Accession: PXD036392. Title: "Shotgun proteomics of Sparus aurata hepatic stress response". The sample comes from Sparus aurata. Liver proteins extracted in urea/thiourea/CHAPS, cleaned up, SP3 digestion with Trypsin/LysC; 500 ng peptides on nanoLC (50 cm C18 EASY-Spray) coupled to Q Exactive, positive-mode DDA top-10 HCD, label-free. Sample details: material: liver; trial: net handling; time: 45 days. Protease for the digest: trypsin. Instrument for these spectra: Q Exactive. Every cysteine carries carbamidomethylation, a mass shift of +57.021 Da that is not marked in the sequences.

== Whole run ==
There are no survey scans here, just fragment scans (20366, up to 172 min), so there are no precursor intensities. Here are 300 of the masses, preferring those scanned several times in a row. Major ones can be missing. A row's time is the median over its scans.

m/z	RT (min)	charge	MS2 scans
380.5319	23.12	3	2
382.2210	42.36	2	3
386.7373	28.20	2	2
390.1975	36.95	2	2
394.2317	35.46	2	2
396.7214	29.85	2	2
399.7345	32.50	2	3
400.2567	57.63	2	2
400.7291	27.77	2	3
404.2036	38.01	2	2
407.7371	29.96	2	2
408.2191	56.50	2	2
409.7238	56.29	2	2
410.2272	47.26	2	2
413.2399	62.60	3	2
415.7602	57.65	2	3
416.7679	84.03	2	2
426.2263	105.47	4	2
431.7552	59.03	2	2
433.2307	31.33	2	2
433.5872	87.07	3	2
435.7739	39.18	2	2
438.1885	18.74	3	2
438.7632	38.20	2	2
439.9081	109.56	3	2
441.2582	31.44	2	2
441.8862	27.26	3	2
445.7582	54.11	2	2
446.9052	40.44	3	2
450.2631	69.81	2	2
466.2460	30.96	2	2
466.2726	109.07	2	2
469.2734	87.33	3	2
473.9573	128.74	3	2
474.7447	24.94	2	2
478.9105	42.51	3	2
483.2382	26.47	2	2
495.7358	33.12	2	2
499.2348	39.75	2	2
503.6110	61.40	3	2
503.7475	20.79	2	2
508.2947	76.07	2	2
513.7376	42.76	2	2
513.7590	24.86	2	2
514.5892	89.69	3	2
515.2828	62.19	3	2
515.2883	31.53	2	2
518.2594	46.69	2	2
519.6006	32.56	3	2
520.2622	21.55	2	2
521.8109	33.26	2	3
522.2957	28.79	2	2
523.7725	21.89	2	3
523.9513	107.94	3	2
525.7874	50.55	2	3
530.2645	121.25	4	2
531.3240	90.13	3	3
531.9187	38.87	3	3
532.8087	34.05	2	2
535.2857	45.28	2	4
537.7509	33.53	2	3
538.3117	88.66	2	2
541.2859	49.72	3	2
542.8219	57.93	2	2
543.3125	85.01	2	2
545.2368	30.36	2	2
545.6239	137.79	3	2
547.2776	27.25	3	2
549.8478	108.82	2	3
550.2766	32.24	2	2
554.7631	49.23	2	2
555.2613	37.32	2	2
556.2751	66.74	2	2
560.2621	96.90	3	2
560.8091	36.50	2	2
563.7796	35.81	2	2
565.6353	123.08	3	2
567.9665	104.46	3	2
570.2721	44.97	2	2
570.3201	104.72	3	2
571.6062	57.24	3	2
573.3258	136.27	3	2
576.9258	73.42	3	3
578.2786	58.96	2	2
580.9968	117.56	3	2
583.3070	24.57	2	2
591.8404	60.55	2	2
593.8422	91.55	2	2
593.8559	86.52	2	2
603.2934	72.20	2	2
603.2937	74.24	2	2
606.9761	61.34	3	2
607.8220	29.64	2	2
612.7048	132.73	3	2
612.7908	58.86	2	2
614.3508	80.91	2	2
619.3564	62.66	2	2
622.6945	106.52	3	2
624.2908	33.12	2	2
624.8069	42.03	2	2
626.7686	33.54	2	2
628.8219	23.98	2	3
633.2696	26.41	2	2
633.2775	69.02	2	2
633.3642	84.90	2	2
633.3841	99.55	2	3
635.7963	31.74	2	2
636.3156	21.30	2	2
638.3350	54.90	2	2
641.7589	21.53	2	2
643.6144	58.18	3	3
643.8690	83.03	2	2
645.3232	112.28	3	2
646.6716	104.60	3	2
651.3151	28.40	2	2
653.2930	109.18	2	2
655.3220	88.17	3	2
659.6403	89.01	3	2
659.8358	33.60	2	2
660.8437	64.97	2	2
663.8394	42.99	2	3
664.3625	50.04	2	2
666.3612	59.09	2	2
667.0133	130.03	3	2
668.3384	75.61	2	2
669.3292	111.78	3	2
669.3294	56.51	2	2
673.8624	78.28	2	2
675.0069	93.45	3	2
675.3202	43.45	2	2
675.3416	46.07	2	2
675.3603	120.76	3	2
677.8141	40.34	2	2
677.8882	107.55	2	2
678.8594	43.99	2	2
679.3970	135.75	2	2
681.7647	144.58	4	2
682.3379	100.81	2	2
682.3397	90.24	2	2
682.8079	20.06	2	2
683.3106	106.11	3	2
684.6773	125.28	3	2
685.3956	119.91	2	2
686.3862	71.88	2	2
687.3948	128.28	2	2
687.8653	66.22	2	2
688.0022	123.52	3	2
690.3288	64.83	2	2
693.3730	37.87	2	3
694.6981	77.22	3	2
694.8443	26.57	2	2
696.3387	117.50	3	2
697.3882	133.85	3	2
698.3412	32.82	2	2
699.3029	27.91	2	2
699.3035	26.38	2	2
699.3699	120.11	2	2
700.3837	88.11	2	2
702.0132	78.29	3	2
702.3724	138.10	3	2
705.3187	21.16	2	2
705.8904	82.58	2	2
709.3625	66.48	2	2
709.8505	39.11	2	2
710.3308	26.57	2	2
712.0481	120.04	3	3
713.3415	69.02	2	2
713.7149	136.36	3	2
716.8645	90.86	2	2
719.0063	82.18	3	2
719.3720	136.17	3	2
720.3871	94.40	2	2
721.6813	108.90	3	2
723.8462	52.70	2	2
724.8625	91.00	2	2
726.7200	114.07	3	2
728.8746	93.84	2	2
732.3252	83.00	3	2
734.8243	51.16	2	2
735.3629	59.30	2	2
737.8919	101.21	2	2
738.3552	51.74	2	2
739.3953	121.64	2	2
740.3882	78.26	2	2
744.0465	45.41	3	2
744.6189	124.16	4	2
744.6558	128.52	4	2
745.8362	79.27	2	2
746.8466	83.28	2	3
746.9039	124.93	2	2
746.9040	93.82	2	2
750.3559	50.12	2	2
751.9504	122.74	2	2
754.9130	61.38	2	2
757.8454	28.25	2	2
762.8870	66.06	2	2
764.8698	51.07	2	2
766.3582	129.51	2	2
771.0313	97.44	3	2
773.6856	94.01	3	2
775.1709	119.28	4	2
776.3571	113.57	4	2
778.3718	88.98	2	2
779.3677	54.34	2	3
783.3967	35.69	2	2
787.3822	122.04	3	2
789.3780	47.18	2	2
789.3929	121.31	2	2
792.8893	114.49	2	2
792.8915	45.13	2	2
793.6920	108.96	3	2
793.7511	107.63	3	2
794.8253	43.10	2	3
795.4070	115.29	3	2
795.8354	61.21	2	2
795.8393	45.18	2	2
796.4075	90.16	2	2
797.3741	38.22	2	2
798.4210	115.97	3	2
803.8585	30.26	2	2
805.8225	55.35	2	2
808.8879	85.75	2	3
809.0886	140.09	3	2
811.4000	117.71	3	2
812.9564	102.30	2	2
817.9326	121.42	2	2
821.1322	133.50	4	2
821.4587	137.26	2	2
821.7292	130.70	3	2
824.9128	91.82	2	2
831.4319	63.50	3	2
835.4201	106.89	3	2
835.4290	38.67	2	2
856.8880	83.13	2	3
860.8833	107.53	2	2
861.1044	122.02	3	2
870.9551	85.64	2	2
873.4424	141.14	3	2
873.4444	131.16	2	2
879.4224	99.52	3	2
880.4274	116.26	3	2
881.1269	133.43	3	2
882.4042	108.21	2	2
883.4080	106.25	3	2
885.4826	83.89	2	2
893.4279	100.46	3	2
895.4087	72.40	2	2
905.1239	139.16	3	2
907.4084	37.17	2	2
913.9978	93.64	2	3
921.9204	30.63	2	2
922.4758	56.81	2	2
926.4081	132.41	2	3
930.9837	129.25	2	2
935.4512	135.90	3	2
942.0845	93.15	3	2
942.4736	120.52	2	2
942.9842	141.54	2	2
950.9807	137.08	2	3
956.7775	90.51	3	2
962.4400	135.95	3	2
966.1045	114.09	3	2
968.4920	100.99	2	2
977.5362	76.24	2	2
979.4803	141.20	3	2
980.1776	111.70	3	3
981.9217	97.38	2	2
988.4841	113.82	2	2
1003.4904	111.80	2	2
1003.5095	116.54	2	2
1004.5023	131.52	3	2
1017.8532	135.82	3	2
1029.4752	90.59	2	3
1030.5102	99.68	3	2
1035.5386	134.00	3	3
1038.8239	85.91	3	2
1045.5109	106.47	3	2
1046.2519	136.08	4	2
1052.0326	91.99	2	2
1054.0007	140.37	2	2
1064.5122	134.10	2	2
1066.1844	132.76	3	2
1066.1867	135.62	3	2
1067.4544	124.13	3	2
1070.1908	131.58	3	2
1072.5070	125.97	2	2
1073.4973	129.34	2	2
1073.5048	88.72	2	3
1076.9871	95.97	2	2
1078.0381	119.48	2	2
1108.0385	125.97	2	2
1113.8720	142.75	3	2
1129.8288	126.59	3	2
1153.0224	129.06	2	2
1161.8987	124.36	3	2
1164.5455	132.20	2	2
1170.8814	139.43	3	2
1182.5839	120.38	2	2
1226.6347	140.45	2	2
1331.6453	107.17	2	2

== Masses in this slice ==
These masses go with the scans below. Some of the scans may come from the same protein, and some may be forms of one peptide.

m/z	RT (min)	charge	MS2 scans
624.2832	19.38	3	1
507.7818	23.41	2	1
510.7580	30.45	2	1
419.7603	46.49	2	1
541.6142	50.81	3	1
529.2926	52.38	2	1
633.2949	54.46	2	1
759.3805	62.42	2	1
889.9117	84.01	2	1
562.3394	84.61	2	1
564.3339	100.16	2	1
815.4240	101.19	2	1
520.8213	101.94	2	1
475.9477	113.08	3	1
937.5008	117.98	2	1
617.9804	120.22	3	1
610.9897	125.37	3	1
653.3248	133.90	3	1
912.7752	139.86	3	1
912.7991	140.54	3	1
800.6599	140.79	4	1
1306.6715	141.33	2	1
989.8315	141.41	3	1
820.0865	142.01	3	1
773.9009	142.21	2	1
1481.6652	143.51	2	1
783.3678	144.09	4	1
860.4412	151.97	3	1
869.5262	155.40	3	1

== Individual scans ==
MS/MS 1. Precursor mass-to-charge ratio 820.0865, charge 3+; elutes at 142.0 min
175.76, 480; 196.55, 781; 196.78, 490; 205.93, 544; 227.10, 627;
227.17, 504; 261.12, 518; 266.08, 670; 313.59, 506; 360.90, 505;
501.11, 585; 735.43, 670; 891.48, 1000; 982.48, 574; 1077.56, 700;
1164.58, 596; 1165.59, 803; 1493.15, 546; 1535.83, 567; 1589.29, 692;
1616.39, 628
ID: LLNDSNPEVLAQSWDTINSITK
Assignment confidence: possible, 60%
Source protein: GCN1 activator of EIF2AK4 (GCN1, A0A671VNW3), if the peptide is right
Assigned peaks: 891.48: y8; 1077.56: y9; 1164.58: y10; 227.17: b2; 982.48: b9; 1165.59: y10 isotope

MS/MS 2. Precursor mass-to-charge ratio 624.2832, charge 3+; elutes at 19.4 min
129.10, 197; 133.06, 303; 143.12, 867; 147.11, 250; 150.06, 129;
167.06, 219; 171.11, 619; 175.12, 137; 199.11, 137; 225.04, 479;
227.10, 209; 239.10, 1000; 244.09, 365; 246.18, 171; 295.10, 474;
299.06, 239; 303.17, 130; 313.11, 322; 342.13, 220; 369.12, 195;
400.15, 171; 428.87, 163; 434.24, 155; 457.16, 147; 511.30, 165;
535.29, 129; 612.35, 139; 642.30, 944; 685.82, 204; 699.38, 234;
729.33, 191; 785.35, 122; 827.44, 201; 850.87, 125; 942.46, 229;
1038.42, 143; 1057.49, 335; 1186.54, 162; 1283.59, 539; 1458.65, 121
ID: VADQSSPEDDQSTHQVK
Assignment confidence: confident, 99%
Source protein: Protein phosphatase 1 regulatory subunit 1B (PPP1R1B, A0A671XFV1)
Assigned peaks: 147.11: y1; 246.18: y2; 511.30: y4; 612.35: y5; 699.38: y6; 827.44: y7; 942.46: y8; 1057.49: y9; 1186.54: y10; 1283.59: y11; 642.30: y11++; 685.82: y12++; 729.33: y13++; 850.87: y15++; 171.11: b2; 129.10: y1-H2O; 143.12: a2; 199.11: internal-PE-CO; 227.10: internal-PE; 244.09: internal-DQ; 342.13: internal-PED; 457.16: internal-PEDD

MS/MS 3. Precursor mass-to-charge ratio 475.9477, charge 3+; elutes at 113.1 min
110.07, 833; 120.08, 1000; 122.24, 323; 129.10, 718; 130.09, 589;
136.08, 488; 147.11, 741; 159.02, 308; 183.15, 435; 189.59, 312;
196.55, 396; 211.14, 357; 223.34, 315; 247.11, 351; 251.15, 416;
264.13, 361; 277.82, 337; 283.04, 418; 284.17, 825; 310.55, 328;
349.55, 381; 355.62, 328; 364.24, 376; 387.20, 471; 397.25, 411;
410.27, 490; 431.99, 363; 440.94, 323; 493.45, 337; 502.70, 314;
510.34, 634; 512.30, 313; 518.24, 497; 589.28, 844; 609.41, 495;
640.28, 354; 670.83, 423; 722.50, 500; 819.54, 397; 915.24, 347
ID: QYLMAPLVLLHK
Assignment confidence: confident, 99%
Source protein: Arachidonate 12-lipoxygenase, 12R-type-like (LOC115592157, A0A671WZH0)
Assigned peaks: 147.11: y1; 284.17: y2; 397.25: y3; 510.34: y4; 609.41: y5; 722.50: y6; 819.54: y7; 410.27: y7++; 129.10: y1-H2O; 130.09: y1-NH3; 387.20: b3-H2O; 518.24: b4-H2O; 589.28: b5-H2O; 264.13: a2; 183.15: internal-PL-CO; 211.14: internal-PL; 251.15: internal-LH; 364.24: internal-LLH; 110.07: immonium H; 136.08: immonium Y

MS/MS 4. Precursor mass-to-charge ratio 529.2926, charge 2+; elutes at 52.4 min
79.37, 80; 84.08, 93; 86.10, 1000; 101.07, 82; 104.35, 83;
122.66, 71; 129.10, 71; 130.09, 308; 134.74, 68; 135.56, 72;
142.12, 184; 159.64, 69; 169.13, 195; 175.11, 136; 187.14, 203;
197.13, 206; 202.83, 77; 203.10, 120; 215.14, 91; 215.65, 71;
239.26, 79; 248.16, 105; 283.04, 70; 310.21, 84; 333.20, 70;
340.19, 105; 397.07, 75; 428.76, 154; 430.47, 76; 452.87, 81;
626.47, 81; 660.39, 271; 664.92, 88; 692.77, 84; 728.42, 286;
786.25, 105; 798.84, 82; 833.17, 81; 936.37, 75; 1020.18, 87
ID: ITDPEILEK
Assignment confidence: probable, 90%
Source protein: 5-oxoprolinase, ATP-hydrolysing (OPLAH, A0A671WEW8)
Assigned peaks: 728.42: y6; 215.14: b2; 129.10: y1-H2O; 130.09: y1-NH3; 197.13: b2-H2O; 187.14: a2; 340.19: internal-PEI; 84.08: immonium K-NH3; 86.10: immonium L/I

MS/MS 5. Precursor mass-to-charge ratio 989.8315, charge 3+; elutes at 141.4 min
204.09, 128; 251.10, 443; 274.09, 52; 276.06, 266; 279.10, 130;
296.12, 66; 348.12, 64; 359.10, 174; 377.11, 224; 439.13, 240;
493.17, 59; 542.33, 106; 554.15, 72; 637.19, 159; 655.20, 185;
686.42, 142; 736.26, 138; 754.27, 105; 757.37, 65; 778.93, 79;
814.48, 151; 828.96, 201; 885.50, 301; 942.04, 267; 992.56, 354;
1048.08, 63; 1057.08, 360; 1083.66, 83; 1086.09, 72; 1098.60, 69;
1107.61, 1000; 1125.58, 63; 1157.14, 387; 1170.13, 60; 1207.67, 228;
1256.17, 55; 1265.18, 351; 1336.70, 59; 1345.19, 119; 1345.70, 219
ID: DYCDTVTETILTNATADRIPIATSGIR
Assignment confidence: probable, 90%
Source protein: GCN1 activator of EIF2AK4 (GCN1, A0A671VNW3)
Assigned peaks: 814.48: y8; 1083.66: y10; 542.33: y10++; 828.96: y16++; 885.50: y17++; 942.04: y18++; 992.56: y19++; 1057.08: y20++; 1107.61: y21++; 1157.14: y22++; 1207.67: y23++; 1265.18: y24++; 1345.19: y25++; 279.10: b2; 439.13: b3; 554.15: b4; 655.20: b5; 754.27: b6; 1048.08: y20-H2O++; 1098.60: y21-H2O++; 1256.17: y24-H2O++; 637.19: b5-H2O; 736.26: b6-H2O; 251.10: a2; 276.06: internal-CD; 359.10: internal-CDT-H2O; 377.11: internal-CDT; 1345.70: y25++ isotope

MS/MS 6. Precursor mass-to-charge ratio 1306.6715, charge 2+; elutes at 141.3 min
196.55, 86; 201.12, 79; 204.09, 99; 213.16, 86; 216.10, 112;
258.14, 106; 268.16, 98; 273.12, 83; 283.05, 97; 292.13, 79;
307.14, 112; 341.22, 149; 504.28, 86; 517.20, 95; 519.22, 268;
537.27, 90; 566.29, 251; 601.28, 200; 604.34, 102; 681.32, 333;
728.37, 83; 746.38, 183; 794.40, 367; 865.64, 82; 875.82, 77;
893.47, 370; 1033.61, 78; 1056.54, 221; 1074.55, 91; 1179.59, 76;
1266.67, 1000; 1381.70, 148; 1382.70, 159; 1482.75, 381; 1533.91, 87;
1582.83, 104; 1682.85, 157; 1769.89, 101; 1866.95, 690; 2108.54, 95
ID: LVQSGFNPSTVTDPLYVLDYQQK
Assignment confidence: confident, 99%
Source protein: long-chain-fatty-acid--CoA ligase (SLC27A6, A0A671W167)
Assigned peaks: 566.29: y4; 681.32: y5; 794.40: y6; 893.47: y7; 1056.54: y8; 1266.67: y10; 1381.70: y11; 1482.75: y12; 1682.85: y14; 1769.89: y15; 1866.95: y16; 213.16: b2; 341.22: b3; 746.38: b7; 258.14: y2-NH3; 728.37: b7-H2O; 201.12: internal-TV; 216.10: internal-QS; 273.12: internal-QSG; 292.13: internal-YQ; 601.28: internal-PSTVTD; 1382.70: y11 isotope

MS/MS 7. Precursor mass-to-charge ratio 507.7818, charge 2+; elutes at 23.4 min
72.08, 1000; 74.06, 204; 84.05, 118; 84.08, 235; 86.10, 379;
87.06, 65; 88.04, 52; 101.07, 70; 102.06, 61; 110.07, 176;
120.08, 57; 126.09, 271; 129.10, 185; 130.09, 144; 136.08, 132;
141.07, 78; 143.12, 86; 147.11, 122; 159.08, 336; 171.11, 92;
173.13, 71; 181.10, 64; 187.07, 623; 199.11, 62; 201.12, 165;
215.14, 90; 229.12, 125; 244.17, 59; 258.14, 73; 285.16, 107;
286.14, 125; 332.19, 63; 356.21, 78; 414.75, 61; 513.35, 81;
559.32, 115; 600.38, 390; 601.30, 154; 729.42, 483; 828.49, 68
ID: DAVESIRPK
Assignment confidence: confident, 99%
Source protein: NADH dehydrogenase [ubiquinone] 1 beta subcomplex subunit 10 (NDUFB10, A0A0F6MWZ7)
Assigned peaks: 147.11: y1; 244.17: y2; 513.35: y4; 600.38: y5; 729.42: y6; 828.49: y7; 414.75: y7++; 187.07: b2; 286.14: b3; 129.10: y1-H2O; 130.09: y1-NH3; 356.21: y6-H2O++; 88.04: a1; 159.08: a2; 258.14: a3; 143.12: internal-AV-CO; 171.11: internal-AV; 173.13: internal-SI-CO; 201.12: internal-SI; 229.12: internal-VE; 72.08: immonium V; 84.05: immonium E-H2O; 84.08: immonium K-NH3; 86.10: immonium L/I; 102.06: immonium E

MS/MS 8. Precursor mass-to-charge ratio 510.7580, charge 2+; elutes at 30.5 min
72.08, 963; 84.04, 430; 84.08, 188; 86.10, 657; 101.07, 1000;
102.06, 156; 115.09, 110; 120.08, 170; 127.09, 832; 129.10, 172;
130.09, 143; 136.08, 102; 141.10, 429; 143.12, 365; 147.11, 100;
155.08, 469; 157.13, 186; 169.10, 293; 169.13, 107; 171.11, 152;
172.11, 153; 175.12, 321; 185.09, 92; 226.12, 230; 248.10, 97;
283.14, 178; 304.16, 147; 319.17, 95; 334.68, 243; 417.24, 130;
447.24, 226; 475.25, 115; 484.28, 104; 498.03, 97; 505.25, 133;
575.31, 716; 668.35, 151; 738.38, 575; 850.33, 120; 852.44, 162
ID: GPQYGTLER
Assignment confidence: confident, 99%
Source protein: Protein kinase C and casein kinase substrate in neurons 2 (PACSIN2, A0A671VY08)
Assigned peaks: 175.12: y1; 304.16: y2; 417.24: y3; 575.31: y5; 738.38: y6; 155.08: b2; 283.14: b3; 127.09: a2; 84.04: immonium E-H2O; 86.10: immonium L/I; 101.07: immonium Q; 102.06: immonium E; 136.08: immonium Y

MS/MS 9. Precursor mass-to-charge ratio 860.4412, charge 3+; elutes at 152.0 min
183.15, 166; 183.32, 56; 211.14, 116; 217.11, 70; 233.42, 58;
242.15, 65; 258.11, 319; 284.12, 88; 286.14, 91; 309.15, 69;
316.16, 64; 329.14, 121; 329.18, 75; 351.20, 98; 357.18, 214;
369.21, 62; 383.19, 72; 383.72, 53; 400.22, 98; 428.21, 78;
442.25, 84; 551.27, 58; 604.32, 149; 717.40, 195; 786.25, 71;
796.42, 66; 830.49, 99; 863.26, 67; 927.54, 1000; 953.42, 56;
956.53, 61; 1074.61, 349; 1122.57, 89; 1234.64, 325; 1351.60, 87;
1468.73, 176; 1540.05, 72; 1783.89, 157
ID: AADVAPLSAPAFSFCFPLLNAMLR
Assignment confidence: probable, 90%
Source protein: GCN1 activator of EIF2AK4 (GCN1, A0A671VNW3)
Assigned peaks: 604.32: y5; 717.40: y6; 830.49: y7; 927.54: y8; 1074.61: y9; 1234.64: y10; 1468.73: y12; 1783.89: y15; 258.11: b3; 357.18: b4; 428.21: b5; 796.42: b9; 329.18: a4; 400.22: a5; 183.15: internal-PL-CO; 211.14: internal-PL; 286.14: internal-ADV; 316.16: internal-PAF; 369.21: internal-APLS; 383.19: internal-DVAP

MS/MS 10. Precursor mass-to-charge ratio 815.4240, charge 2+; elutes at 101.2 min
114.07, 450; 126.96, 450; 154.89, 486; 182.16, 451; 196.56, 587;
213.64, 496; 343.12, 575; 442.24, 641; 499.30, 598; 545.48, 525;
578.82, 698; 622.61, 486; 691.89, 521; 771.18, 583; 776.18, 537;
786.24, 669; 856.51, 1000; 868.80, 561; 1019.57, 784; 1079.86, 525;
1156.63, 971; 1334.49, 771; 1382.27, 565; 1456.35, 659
ID: DASSIHYLMLPQVR
Assignment confidence: probable, 90%
Source protein: Isoleucine--tRNA ligase, cytoplasmic (IARS1, A0A671U5C9)
Assigned peaks: 499.30: y4; 856.51: y7; 1019.57: y8; 1156.63: y9; 578.82: y9++; 343.12: b4-H2O

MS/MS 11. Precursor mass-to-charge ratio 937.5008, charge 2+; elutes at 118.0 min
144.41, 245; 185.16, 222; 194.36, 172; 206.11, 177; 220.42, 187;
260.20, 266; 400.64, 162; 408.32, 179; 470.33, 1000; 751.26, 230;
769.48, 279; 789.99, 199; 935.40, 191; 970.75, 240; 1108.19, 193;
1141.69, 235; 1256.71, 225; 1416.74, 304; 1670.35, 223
ID: VLTSGCDTSALEGLPLIK
Assignment confidence: probable, 90%
Source protein: Copper homeostasis protein cutC homolog (CUTC, A0A671YE60)
Assigned peaks: 260.20: y2; 470.33: y4; 769.48: y7; 1141.69: y11; 1256.71: y12; 1416.74: y13; 185.16: a2

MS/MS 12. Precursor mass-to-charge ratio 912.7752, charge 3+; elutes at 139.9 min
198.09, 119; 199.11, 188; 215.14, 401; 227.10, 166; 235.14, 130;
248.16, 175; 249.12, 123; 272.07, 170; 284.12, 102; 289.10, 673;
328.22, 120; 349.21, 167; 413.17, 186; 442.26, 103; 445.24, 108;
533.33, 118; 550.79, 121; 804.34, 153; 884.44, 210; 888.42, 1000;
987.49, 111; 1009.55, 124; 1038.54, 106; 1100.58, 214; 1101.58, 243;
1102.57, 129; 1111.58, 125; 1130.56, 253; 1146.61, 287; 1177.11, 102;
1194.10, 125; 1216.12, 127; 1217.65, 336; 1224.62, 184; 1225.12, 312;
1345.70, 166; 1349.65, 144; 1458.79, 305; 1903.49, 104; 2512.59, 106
ID: CQPEGEYLDSVIQAHTDFILATTK
Assignment confidence: probable, 90%
Source protein: Isoleucine--tRNA ligase, cytoplasmic (IARS1, A0A671U5C9)
Assigned peaks: 248.16: y2; 349.21: y3; 533.33: y5; 1009.55: y9; 1146.61: y10; 1217.65: y11; 1345.70: y12; 1458.79: y13; 1224.62: y22++; 289.10: b2; 1102.57: y20-H2O++; 272.07: b2-NH3; 284.12: internal-PEG; 413.17: internal-PEGE; 1225.12: y22++ isotope

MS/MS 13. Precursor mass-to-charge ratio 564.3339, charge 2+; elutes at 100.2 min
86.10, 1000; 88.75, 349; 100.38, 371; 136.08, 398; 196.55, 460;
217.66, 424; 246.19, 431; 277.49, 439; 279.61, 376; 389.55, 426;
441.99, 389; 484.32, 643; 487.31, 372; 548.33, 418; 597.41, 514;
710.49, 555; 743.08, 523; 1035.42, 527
ID: GVTCILPVLR
Assignment confidence: probable, 90%
Source protein: GCN1 activator of EIF2AK4 (GCN1, A0A671VNW3)
Assigned peaks: 484.32: y4; 597.41: y5; 710.49: y6; 86.10: immonium L/I

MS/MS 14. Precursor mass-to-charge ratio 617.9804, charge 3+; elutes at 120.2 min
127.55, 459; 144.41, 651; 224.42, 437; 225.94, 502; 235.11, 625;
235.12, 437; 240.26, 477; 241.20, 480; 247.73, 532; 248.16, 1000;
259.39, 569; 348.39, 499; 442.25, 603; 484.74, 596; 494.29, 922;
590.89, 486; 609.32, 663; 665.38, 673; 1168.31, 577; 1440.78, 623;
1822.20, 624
ID: LPHGIFTSDFQDFVTK
Assignment confidence: probable, 90%
Source protein: Dual specificity mitogen-activated protein kinase kinase 2 (map2k2b, A0A671X2R8)
Assigned peaks: 248.16: y2; 494.29: y4; 609.32: y5; 665.38: b6; 484.74: b9++

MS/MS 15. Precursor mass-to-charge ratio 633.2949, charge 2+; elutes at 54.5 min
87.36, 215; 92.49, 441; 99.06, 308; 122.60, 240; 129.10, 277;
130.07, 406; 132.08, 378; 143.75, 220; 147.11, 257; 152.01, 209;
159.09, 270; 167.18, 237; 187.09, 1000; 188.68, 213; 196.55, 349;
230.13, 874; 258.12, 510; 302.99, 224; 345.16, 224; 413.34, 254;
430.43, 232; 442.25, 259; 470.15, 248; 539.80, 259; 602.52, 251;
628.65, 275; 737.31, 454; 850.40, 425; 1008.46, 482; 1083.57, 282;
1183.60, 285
ID: AWSALCTEAEK
Assignment confidence: confident, 99%
Source protein: Protein kinase C and casein kinase substrate in neurons 2 (PACSIN2, A0A671VY08)
Assigned peaks: 147.11: y1; 737.31: y6; 850.40: y7; 1008.46: y9; 258.12: b2; 345.16: b3; 129.10: y1-H2O; 230.13: a2; 159.09: immonium W

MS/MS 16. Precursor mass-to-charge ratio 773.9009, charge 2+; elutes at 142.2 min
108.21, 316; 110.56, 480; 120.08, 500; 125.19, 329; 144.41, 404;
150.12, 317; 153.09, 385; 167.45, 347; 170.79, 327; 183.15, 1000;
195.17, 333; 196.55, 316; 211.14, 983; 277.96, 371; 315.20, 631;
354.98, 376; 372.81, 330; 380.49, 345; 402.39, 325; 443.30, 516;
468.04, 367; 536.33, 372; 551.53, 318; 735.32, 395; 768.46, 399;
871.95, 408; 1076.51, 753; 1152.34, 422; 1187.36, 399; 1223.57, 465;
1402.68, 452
ID: LPLFPEDSWFPAK
Assignment confidence: probable, 90%
Source protein: Arachidonate 12-lipoxygenase, 12R-type-like (LOC115592157, A0A671WZH0)
Assigned peaks: 315.20: y3; 1076.51: y9; 1223.57: y10; 211.14: b2; 183.15: a2; 120.08: immonium F

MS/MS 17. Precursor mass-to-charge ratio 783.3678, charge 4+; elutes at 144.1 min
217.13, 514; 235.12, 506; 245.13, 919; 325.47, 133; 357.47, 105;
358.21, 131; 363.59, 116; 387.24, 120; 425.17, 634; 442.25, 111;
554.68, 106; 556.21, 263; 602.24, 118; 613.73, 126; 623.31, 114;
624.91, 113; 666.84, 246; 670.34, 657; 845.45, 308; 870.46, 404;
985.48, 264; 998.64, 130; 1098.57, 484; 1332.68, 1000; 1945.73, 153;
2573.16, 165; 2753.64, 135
ID: EPTDMCSWYTGLPFIPHLDSLPHFNR
Assignment confidence: possible, 60%
Source protein: G1 to S phase transition 1, like (gspt1l, A0A671V5N6), if the peptide is right
Assigned peaks: 670.34: y5; 870.46: y7; 985.48: y8; 1098.57: y9; 1332.68: y11; 666.84: y11++; 845.45: y14++; 425.17: b4-H2O; 556.21: b5-H2O; 217.13: internal-PF-CO; 235.12: internal-PH; 245.13: internal-PF; 358.21: internal-LPF

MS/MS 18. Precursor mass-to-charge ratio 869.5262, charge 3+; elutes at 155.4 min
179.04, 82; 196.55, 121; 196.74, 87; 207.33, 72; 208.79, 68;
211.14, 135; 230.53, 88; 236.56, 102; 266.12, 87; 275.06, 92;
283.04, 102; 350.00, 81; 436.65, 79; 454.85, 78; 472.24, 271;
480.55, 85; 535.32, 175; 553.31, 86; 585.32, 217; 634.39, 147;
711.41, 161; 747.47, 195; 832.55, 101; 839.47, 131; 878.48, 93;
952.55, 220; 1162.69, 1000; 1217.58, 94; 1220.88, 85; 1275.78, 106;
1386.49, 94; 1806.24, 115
ID: ITQELPPVLQVLIPLLQSPLAAPR
Assignment confidence: probable, 90%
Source protein: GCN1 activator of EIF2AK4 (GCN1, A0A671VNW3)
Assigned peaks: 711.41: y7; 839.47: y8; 952.55: y9; 1162.69: y11; 1275.78: y12; 472.24: b4; 585.32: b5; 211.14: internal-LP; 535.32: internal-PPVLQ; 634.39: internal-PPVLQV

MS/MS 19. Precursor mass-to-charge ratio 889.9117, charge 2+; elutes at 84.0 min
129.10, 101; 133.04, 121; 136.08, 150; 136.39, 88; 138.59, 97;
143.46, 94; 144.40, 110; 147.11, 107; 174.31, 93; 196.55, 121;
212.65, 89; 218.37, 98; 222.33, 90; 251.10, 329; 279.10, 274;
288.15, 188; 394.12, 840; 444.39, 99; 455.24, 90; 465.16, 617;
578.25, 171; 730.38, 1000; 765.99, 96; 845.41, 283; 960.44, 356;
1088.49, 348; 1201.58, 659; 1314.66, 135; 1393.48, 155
ID: DYDAILQDDPTNTAAR
Assignment confidence: confident, 99%
Source protein: ER membrane protein complex subunit 2 (EMC2, A0A671WM45)
Assigned peaks: 730.38: y7; 845.41: y8; 960.44: y9; 1088.49: y10; 1201.58: y11; 1314.66: y12; 279.10: b2; 394.12: b3; 465.16: b4; 578.25: b5; 251.10: a2; 136.08: immonium Y

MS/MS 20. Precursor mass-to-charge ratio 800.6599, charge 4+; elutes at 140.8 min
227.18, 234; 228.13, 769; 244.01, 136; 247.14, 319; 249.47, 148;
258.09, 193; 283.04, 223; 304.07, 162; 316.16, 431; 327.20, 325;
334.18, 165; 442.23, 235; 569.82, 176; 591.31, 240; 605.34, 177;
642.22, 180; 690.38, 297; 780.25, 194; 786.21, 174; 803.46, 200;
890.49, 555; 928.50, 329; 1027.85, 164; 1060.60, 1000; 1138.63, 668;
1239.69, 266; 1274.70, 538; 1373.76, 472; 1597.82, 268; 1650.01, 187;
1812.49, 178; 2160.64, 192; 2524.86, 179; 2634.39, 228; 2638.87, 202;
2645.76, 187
ID: VFSLPEVSHAVTTSFPCTTPLSHVLGPYR
Assignment confidence: probable, 90%
Source protein: Testis expressed 264, ER-phagy receptor a (TEX264, A0A671UEX4)
Assigned peaks: 605.34: y5; 928.50: y8; 1138.63: y10; 569.82: y10++; 1239.69: y11; 1597.82: y14; 247.14: b2; 334.18: b3; 316.16: b3-H2O
Apparently also in the isolation window: NLVDVGLSLVASGGTAK (2+), giving 228.13: b2; 327.20: b3; 442.23: b4; 591.31: y7; 690.38: y8; 803.46: y9; 890.49: y10; 1060.60: y12; 1274.70: y14; 1373.76: y15

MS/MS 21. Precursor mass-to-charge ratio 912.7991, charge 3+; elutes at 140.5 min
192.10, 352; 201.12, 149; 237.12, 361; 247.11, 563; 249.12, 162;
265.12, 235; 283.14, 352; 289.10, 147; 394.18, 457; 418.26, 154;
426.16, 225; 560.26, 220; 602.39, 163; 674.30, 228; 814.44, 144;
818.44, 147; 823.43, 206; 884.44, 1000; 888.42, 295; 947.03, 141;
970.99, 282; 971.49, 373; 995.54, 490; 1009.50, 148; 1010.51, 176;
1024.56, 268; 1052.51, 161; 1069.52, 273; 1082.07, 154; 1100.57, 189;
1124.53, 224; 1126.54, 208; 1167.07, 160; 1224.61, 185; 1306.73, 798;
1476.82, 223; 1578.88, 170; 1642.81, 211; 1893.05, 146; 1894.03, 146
ID: YTFYDGPPFATGLPHYGHILAGTIK
Assignment confidence: probable, 90%
Source protein: Isoleucine--tRNA ligase, cytoplasmic (IARS1, A0A671U5C9)
Assigned peaks: 418.26: y4; 602.39: y6; 1306.73: y12; 1476.82: y14; 1893.05: y18; 947.03: y18++; 995.54: y19++; 265.12: b2; 1124.53: b20++; 201.12: y4-NH3++; 247.11: b2-H2O; 394.18: b3-H2O; 237.12: a2; 426.16: internal-FYD

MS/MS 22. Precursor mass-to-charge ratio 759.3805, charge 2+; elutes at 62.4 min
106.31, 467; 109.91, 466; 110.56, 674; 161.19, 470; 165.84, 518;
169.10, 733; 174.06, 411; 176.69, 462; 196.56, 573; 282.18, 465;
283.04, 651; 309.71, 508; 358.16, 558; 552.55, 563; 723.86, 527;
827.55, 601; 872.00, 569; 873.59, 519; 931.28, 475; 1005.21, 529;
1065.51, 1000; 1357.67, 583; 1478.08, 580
ID: APLNGPACSYVNVR
Assignment confidence: probable, 90%
Source protein: Isoleucine--tRNA ligase, cytoplasmic (IARS1, A0A671U5C9)
Assigned peaks: 1065.51: y9; 723.86: y13++; 169.10: b2; 282.18: b3

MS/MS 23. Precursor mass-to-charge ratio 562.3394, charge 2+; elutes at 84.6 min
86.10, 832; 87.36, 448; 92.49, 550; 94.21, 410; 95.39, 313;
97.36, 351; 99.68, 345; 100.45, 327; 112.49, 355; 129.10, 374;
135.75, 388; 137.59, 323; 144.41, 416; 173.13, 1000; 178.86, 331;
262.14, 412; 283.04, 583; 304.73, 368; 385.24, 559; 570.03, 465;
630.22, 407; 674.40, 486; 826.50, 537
ID: SIPGPAIIIDK
Assignment confidence: probable, 90%
Source protein: 5-oxoprolinase, ATP-hydrolysing (OPLAH, A0A671WEW8)
Assigned peaks: 262.14: y2; 385.24: y7++; 826.50: y8; 129.10: y1-H2O; 173.13: a2; 86.10: immonium L/I

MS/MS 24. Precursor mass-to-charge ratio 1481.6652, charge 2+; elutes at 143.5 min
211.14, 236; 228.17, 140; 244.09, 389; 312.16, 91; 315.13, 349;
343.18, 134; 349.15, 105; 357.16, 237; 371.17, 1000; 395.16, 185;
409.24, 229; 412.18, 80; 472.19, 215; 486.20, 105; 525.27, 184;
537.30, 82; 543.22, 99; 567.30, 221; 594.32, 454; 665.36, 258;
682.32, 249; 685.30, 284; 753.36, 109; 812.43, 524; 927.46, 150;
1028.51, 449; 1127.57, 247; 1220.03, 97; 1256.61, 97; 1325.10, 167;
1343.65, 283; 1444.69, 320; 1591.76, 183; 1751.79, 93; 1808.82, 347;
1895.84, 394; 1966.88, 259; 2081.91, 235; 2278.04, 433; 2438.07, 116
ID: DQAPICPVDASGCFTSEVTDFAGQYVK
Assignment confidence: confident, 99%
Source protein: Isoleucine--tRNA ligase, cytoplasmic (IARS1, A0A671U5C9)
Assigned peaks: 409.24: y3; 537.30: y4; 594.32: y5; 665.36: y6; 812.43: y7; 927.46: y8; 1028.51: y9; 1127.57: y10; 1256.61: y11; 1343.65: y12; 1444.69: y13; 1591.76: y14; 1751.79: y15; 1808.82: y16; 1895.84: y17; 1966.88: y18; 2081.91: y19; 2278.04: y21; 2438.07: y22; 244.09: b2; 315.13: b3; 412.18: b4; 525.27: b5; 685.30: b6; 228.17: y2-H2O; 395.16: b4-NH3; 211.14: internal-PI; 312.16: internal-PVD; 349.15: internal-GQY; 357.16: internal-CPV; 371.17: internal-PIC; 472.19: internal-CPVD; 567.30: internal-PICPV; 682.32: internal-PICPVD

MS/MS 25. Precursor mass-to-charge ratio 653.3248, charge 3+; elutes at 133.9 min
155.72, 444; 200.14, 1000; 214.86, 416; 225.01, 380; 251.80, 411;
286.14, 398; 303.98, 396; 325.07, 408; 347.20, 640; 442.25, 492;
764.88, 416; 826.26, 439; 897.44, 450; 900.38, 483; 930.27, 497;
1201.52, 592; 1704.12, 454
ID: NITTTLLGMLGHDEDATR
Assignment confidence: possible, 60%
Source protein: GCN1 activator of EIF2AK4 (GCN1, A0A671VNW3), if the peptide is right
Assigned peaks: 347.20: y3; 900.38: y8; 1201.52: y11; 764.88: y14++; 200.14: a2

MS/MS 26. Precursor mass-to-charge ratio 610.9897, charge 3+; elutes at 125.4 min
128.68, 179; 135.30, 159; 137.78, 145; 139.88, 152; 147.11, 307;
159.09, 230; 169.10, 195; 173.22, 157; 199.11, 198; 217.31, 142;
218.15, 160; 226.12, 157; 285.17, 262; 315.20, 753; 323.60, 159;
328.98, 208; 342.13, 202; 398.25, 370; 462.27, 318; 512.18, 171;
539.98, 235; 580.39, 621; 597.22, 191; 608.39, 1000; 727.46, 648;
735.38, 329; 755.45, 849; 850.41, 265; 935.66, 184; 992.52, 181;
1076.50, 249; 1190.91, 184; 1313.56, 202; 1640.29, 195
ID: QRLPLFPEDSWFPAK
Assignment confidence: confident, 99%
Source protein: Arachidonate 12-lipoxygenase, 12R-type-like (LOC115592157, A0A671WZH0)
Assigned peaks: 147.11: y1; 218.15: y2; 315.20: y3; 462.27: y4; 735.38: y6; 850.41: y7; 1076.50: y9; 285.17: b2; 398.25: b3; 608.39: b5; 755.45: b6; 580.39: a5; 727.46: a6; 169.10: internal-PA; 342.13: internal-PED; 159.09: immonium W

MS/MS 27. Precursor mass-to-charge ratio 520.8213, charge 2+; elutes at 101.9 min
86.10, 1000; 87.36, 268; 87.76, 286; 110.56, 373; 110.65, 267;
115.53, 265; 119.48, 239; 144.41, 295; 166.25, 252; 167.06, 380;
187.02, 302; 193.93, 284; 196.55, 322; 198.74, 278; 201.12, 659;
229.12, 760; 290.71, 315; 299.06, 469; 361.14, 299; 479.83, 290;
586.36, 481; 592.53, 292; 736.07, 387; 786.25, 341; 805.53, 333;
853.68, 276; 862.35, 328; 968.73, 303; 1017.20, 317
ID: DLLLPTLQK
Assignment confidence: probable, 90%
Source protein: GCN1 activator of EIF2AK4 (GCN1, A0A671VNW3)
Assigned peaks: 586.36: y5; 229.12: b2; 201.12: a2; 86.10: immonium L/I

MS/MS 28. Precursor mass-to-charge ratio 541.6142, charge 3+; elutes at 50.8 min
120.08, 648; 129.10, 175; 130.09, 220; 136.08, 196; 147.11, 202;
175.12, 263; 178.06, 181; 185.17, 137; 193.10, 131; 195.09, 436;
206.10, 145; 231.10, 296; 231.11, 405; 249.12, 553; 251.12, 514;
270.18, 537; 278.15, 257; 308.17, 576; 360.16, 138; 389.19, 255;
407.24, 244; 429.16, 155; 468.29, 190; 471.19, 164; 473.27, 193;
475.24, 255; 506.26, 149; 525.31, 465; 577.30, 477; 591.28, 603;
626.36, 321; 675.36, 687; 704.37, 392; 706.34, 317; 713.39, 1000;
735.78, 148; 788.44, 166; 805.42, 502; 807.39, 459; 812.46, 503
ID: GHLVPSDEITVHYR
Assignment confidence: confident, 99%
Source protein: Isoleucine--tRNA ligase, cytoplasmic (IARS1, A0A671U5C9)
Assigned peaks: 175.12: y1; 475.24: y3; 675.36: y5; 788.44: y6; 195.09: b2; 308.17: b3; 407.24: b4; 706.34: b7; 429.16: internal-PSDE; 136.08: immonium Y

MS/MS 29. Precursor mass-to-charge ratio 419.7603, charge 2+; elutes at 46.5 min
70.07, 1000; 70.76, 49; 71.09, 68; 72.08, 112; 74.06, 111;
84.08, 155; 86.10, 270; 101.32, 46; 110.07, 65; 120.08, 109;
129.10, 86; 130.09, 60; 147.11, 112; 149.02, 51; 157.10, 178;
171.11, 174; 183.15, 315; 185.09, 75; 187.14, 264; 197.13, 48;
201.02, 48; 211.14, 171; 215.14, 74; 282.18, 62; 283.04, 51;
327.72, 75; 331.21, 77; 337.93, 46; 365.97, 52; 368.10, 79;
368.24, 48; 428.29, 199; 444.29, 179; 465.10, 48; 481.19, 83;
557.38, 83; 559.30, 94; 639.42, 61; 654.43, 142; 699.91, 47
ID: unidentified

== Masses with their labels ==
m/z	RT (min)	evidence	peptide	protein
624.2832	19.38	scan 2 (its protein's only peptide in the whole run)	VADQSSPEDDQSTHQVK	PPP1R1B (rests on one peptide)
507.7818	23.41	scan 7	DAVESIRPK	NDUFB10
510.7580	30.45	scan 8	GPQYGTLER	PACSIN2
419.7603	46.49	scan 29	unknown	-
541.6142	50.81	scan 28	GHLVPSDEITVHYR	IARS1
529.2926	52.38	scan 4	ITDPEILEK	OPLAH
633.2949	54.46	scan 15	AWSALCTEAEK	PACSIN2
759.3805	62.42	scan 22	APLNGPACSYVNVR	IARS1
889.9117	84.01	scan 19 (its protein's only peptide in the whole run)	DYDAILQDDPTNTAAR	EMC2 (rests on one peptide)
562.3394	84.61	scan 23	SIPGPAIIIDK	OPLAH
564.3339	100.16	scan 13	GVTCILPVLR	GCN1
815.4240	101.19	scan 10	DASSIHYLMLPQVR	IARS1
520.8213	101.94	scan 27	DLLLPTLQK	GCN1
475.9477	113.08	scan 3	QYLMAPLVLLHK	Arachidonate 12-lipoxygenase, 12R-type-like (A0A671WZH0)
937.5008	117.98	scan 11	VLTSGCDTSALEGLPLIK	CUTC
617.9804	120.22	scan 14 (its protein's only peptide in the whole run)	LPHGIFTSDFQDFVTK	map2k2b (rests on one peptide)
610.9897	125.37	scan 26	QRLPLFPEDSWFPAK	Arachidonate 12-lipoxygenase, 12R-type-like (A0A671WZH0)
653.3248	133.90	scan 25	NITTTLLGMLGHDEDATR (uncertain)	GCN1, if the peptide is right
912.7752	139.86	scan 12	CQPEGEYLDSVIQAHTDFILATTK	IARS1
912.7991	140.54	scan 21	YTFYDGPPFATGLPHYGHILAGTIK	IARS1
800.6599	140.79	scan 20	VFSLPEVSHAVTTSFPCTTPLSHVLGPYR	TEX264
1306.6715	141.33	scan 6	LVQSGFNPSTVTDPLYVLDYQQK	SLC27A6
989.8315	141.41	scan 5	DYCDTVTETILTNATADRIPIATSGIR	GCN1
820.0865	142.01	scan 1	LLNDSNPEVLAQSWDTINSITK (uncertain)	GCN1, if the peptide is right
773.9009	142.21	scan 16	LPLFPEDSWFPAK	Arachidonate 12-lipoxygenase, 12R-type-like (A0A671WZH0)
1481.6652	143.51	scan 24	DQAPICPVDASGCFTSEVTDFAGQYVK	IARS1
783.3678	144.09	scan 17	EPTDMCSWYTGLPFIPHLDSLPHFNR (uncertain)	gspt1l, if the peptide is right
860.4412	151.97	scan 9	AADVAPLSAPAFSFCFPLLNAMLR	GCN1
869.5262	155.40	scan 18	ITQELPPVLQVLIPLLQSPLAAPR	GCN1

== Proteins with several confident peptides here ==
- Scans 3, 16 and 26: 3 peptides of Arachidonate 12-lipoxygenase, 12R-type-like (LOC115592157, A0A671WZH0). These scans cover residues 74-88 and 303-314 of its 670 residues.
- Scans 4 and 23: 2 peptides of 5-oxoprolinase, ATP-hydrolysing (OPLAH, A0A671WEW8). These scans cover residues 704-714 and 1162-1170 of its 1307 residues.
- Scans 5, 9, 13, 18 and 27: 5 peptides of GCN1 activator of EIF2AK4 (GCN1, A0A671VNW3). These scans cover residues 255-263, 861-884, 954-977, 2244-2253 and 2488-2514 of its 2656 residues. Scans 1 and 25 may belong here too.
- Scans 8 and 15: 2 peptides of Protein kinase C and casein kinase substrate in neurons 2 (PACSIN2, A0A671VY08). These scans cover residues 72-91 of its 508 residues.
- Scans 10, 12, 21, 22, 24 and 28: 6 peptides of Isoleucine--tRNA ligase, cytoplasmic (IARS1, A0A671U5C9). These scans cover residues 67-91, 371-397, 823-836, 1027-1064 and 1104-1117 of its 1294 residues.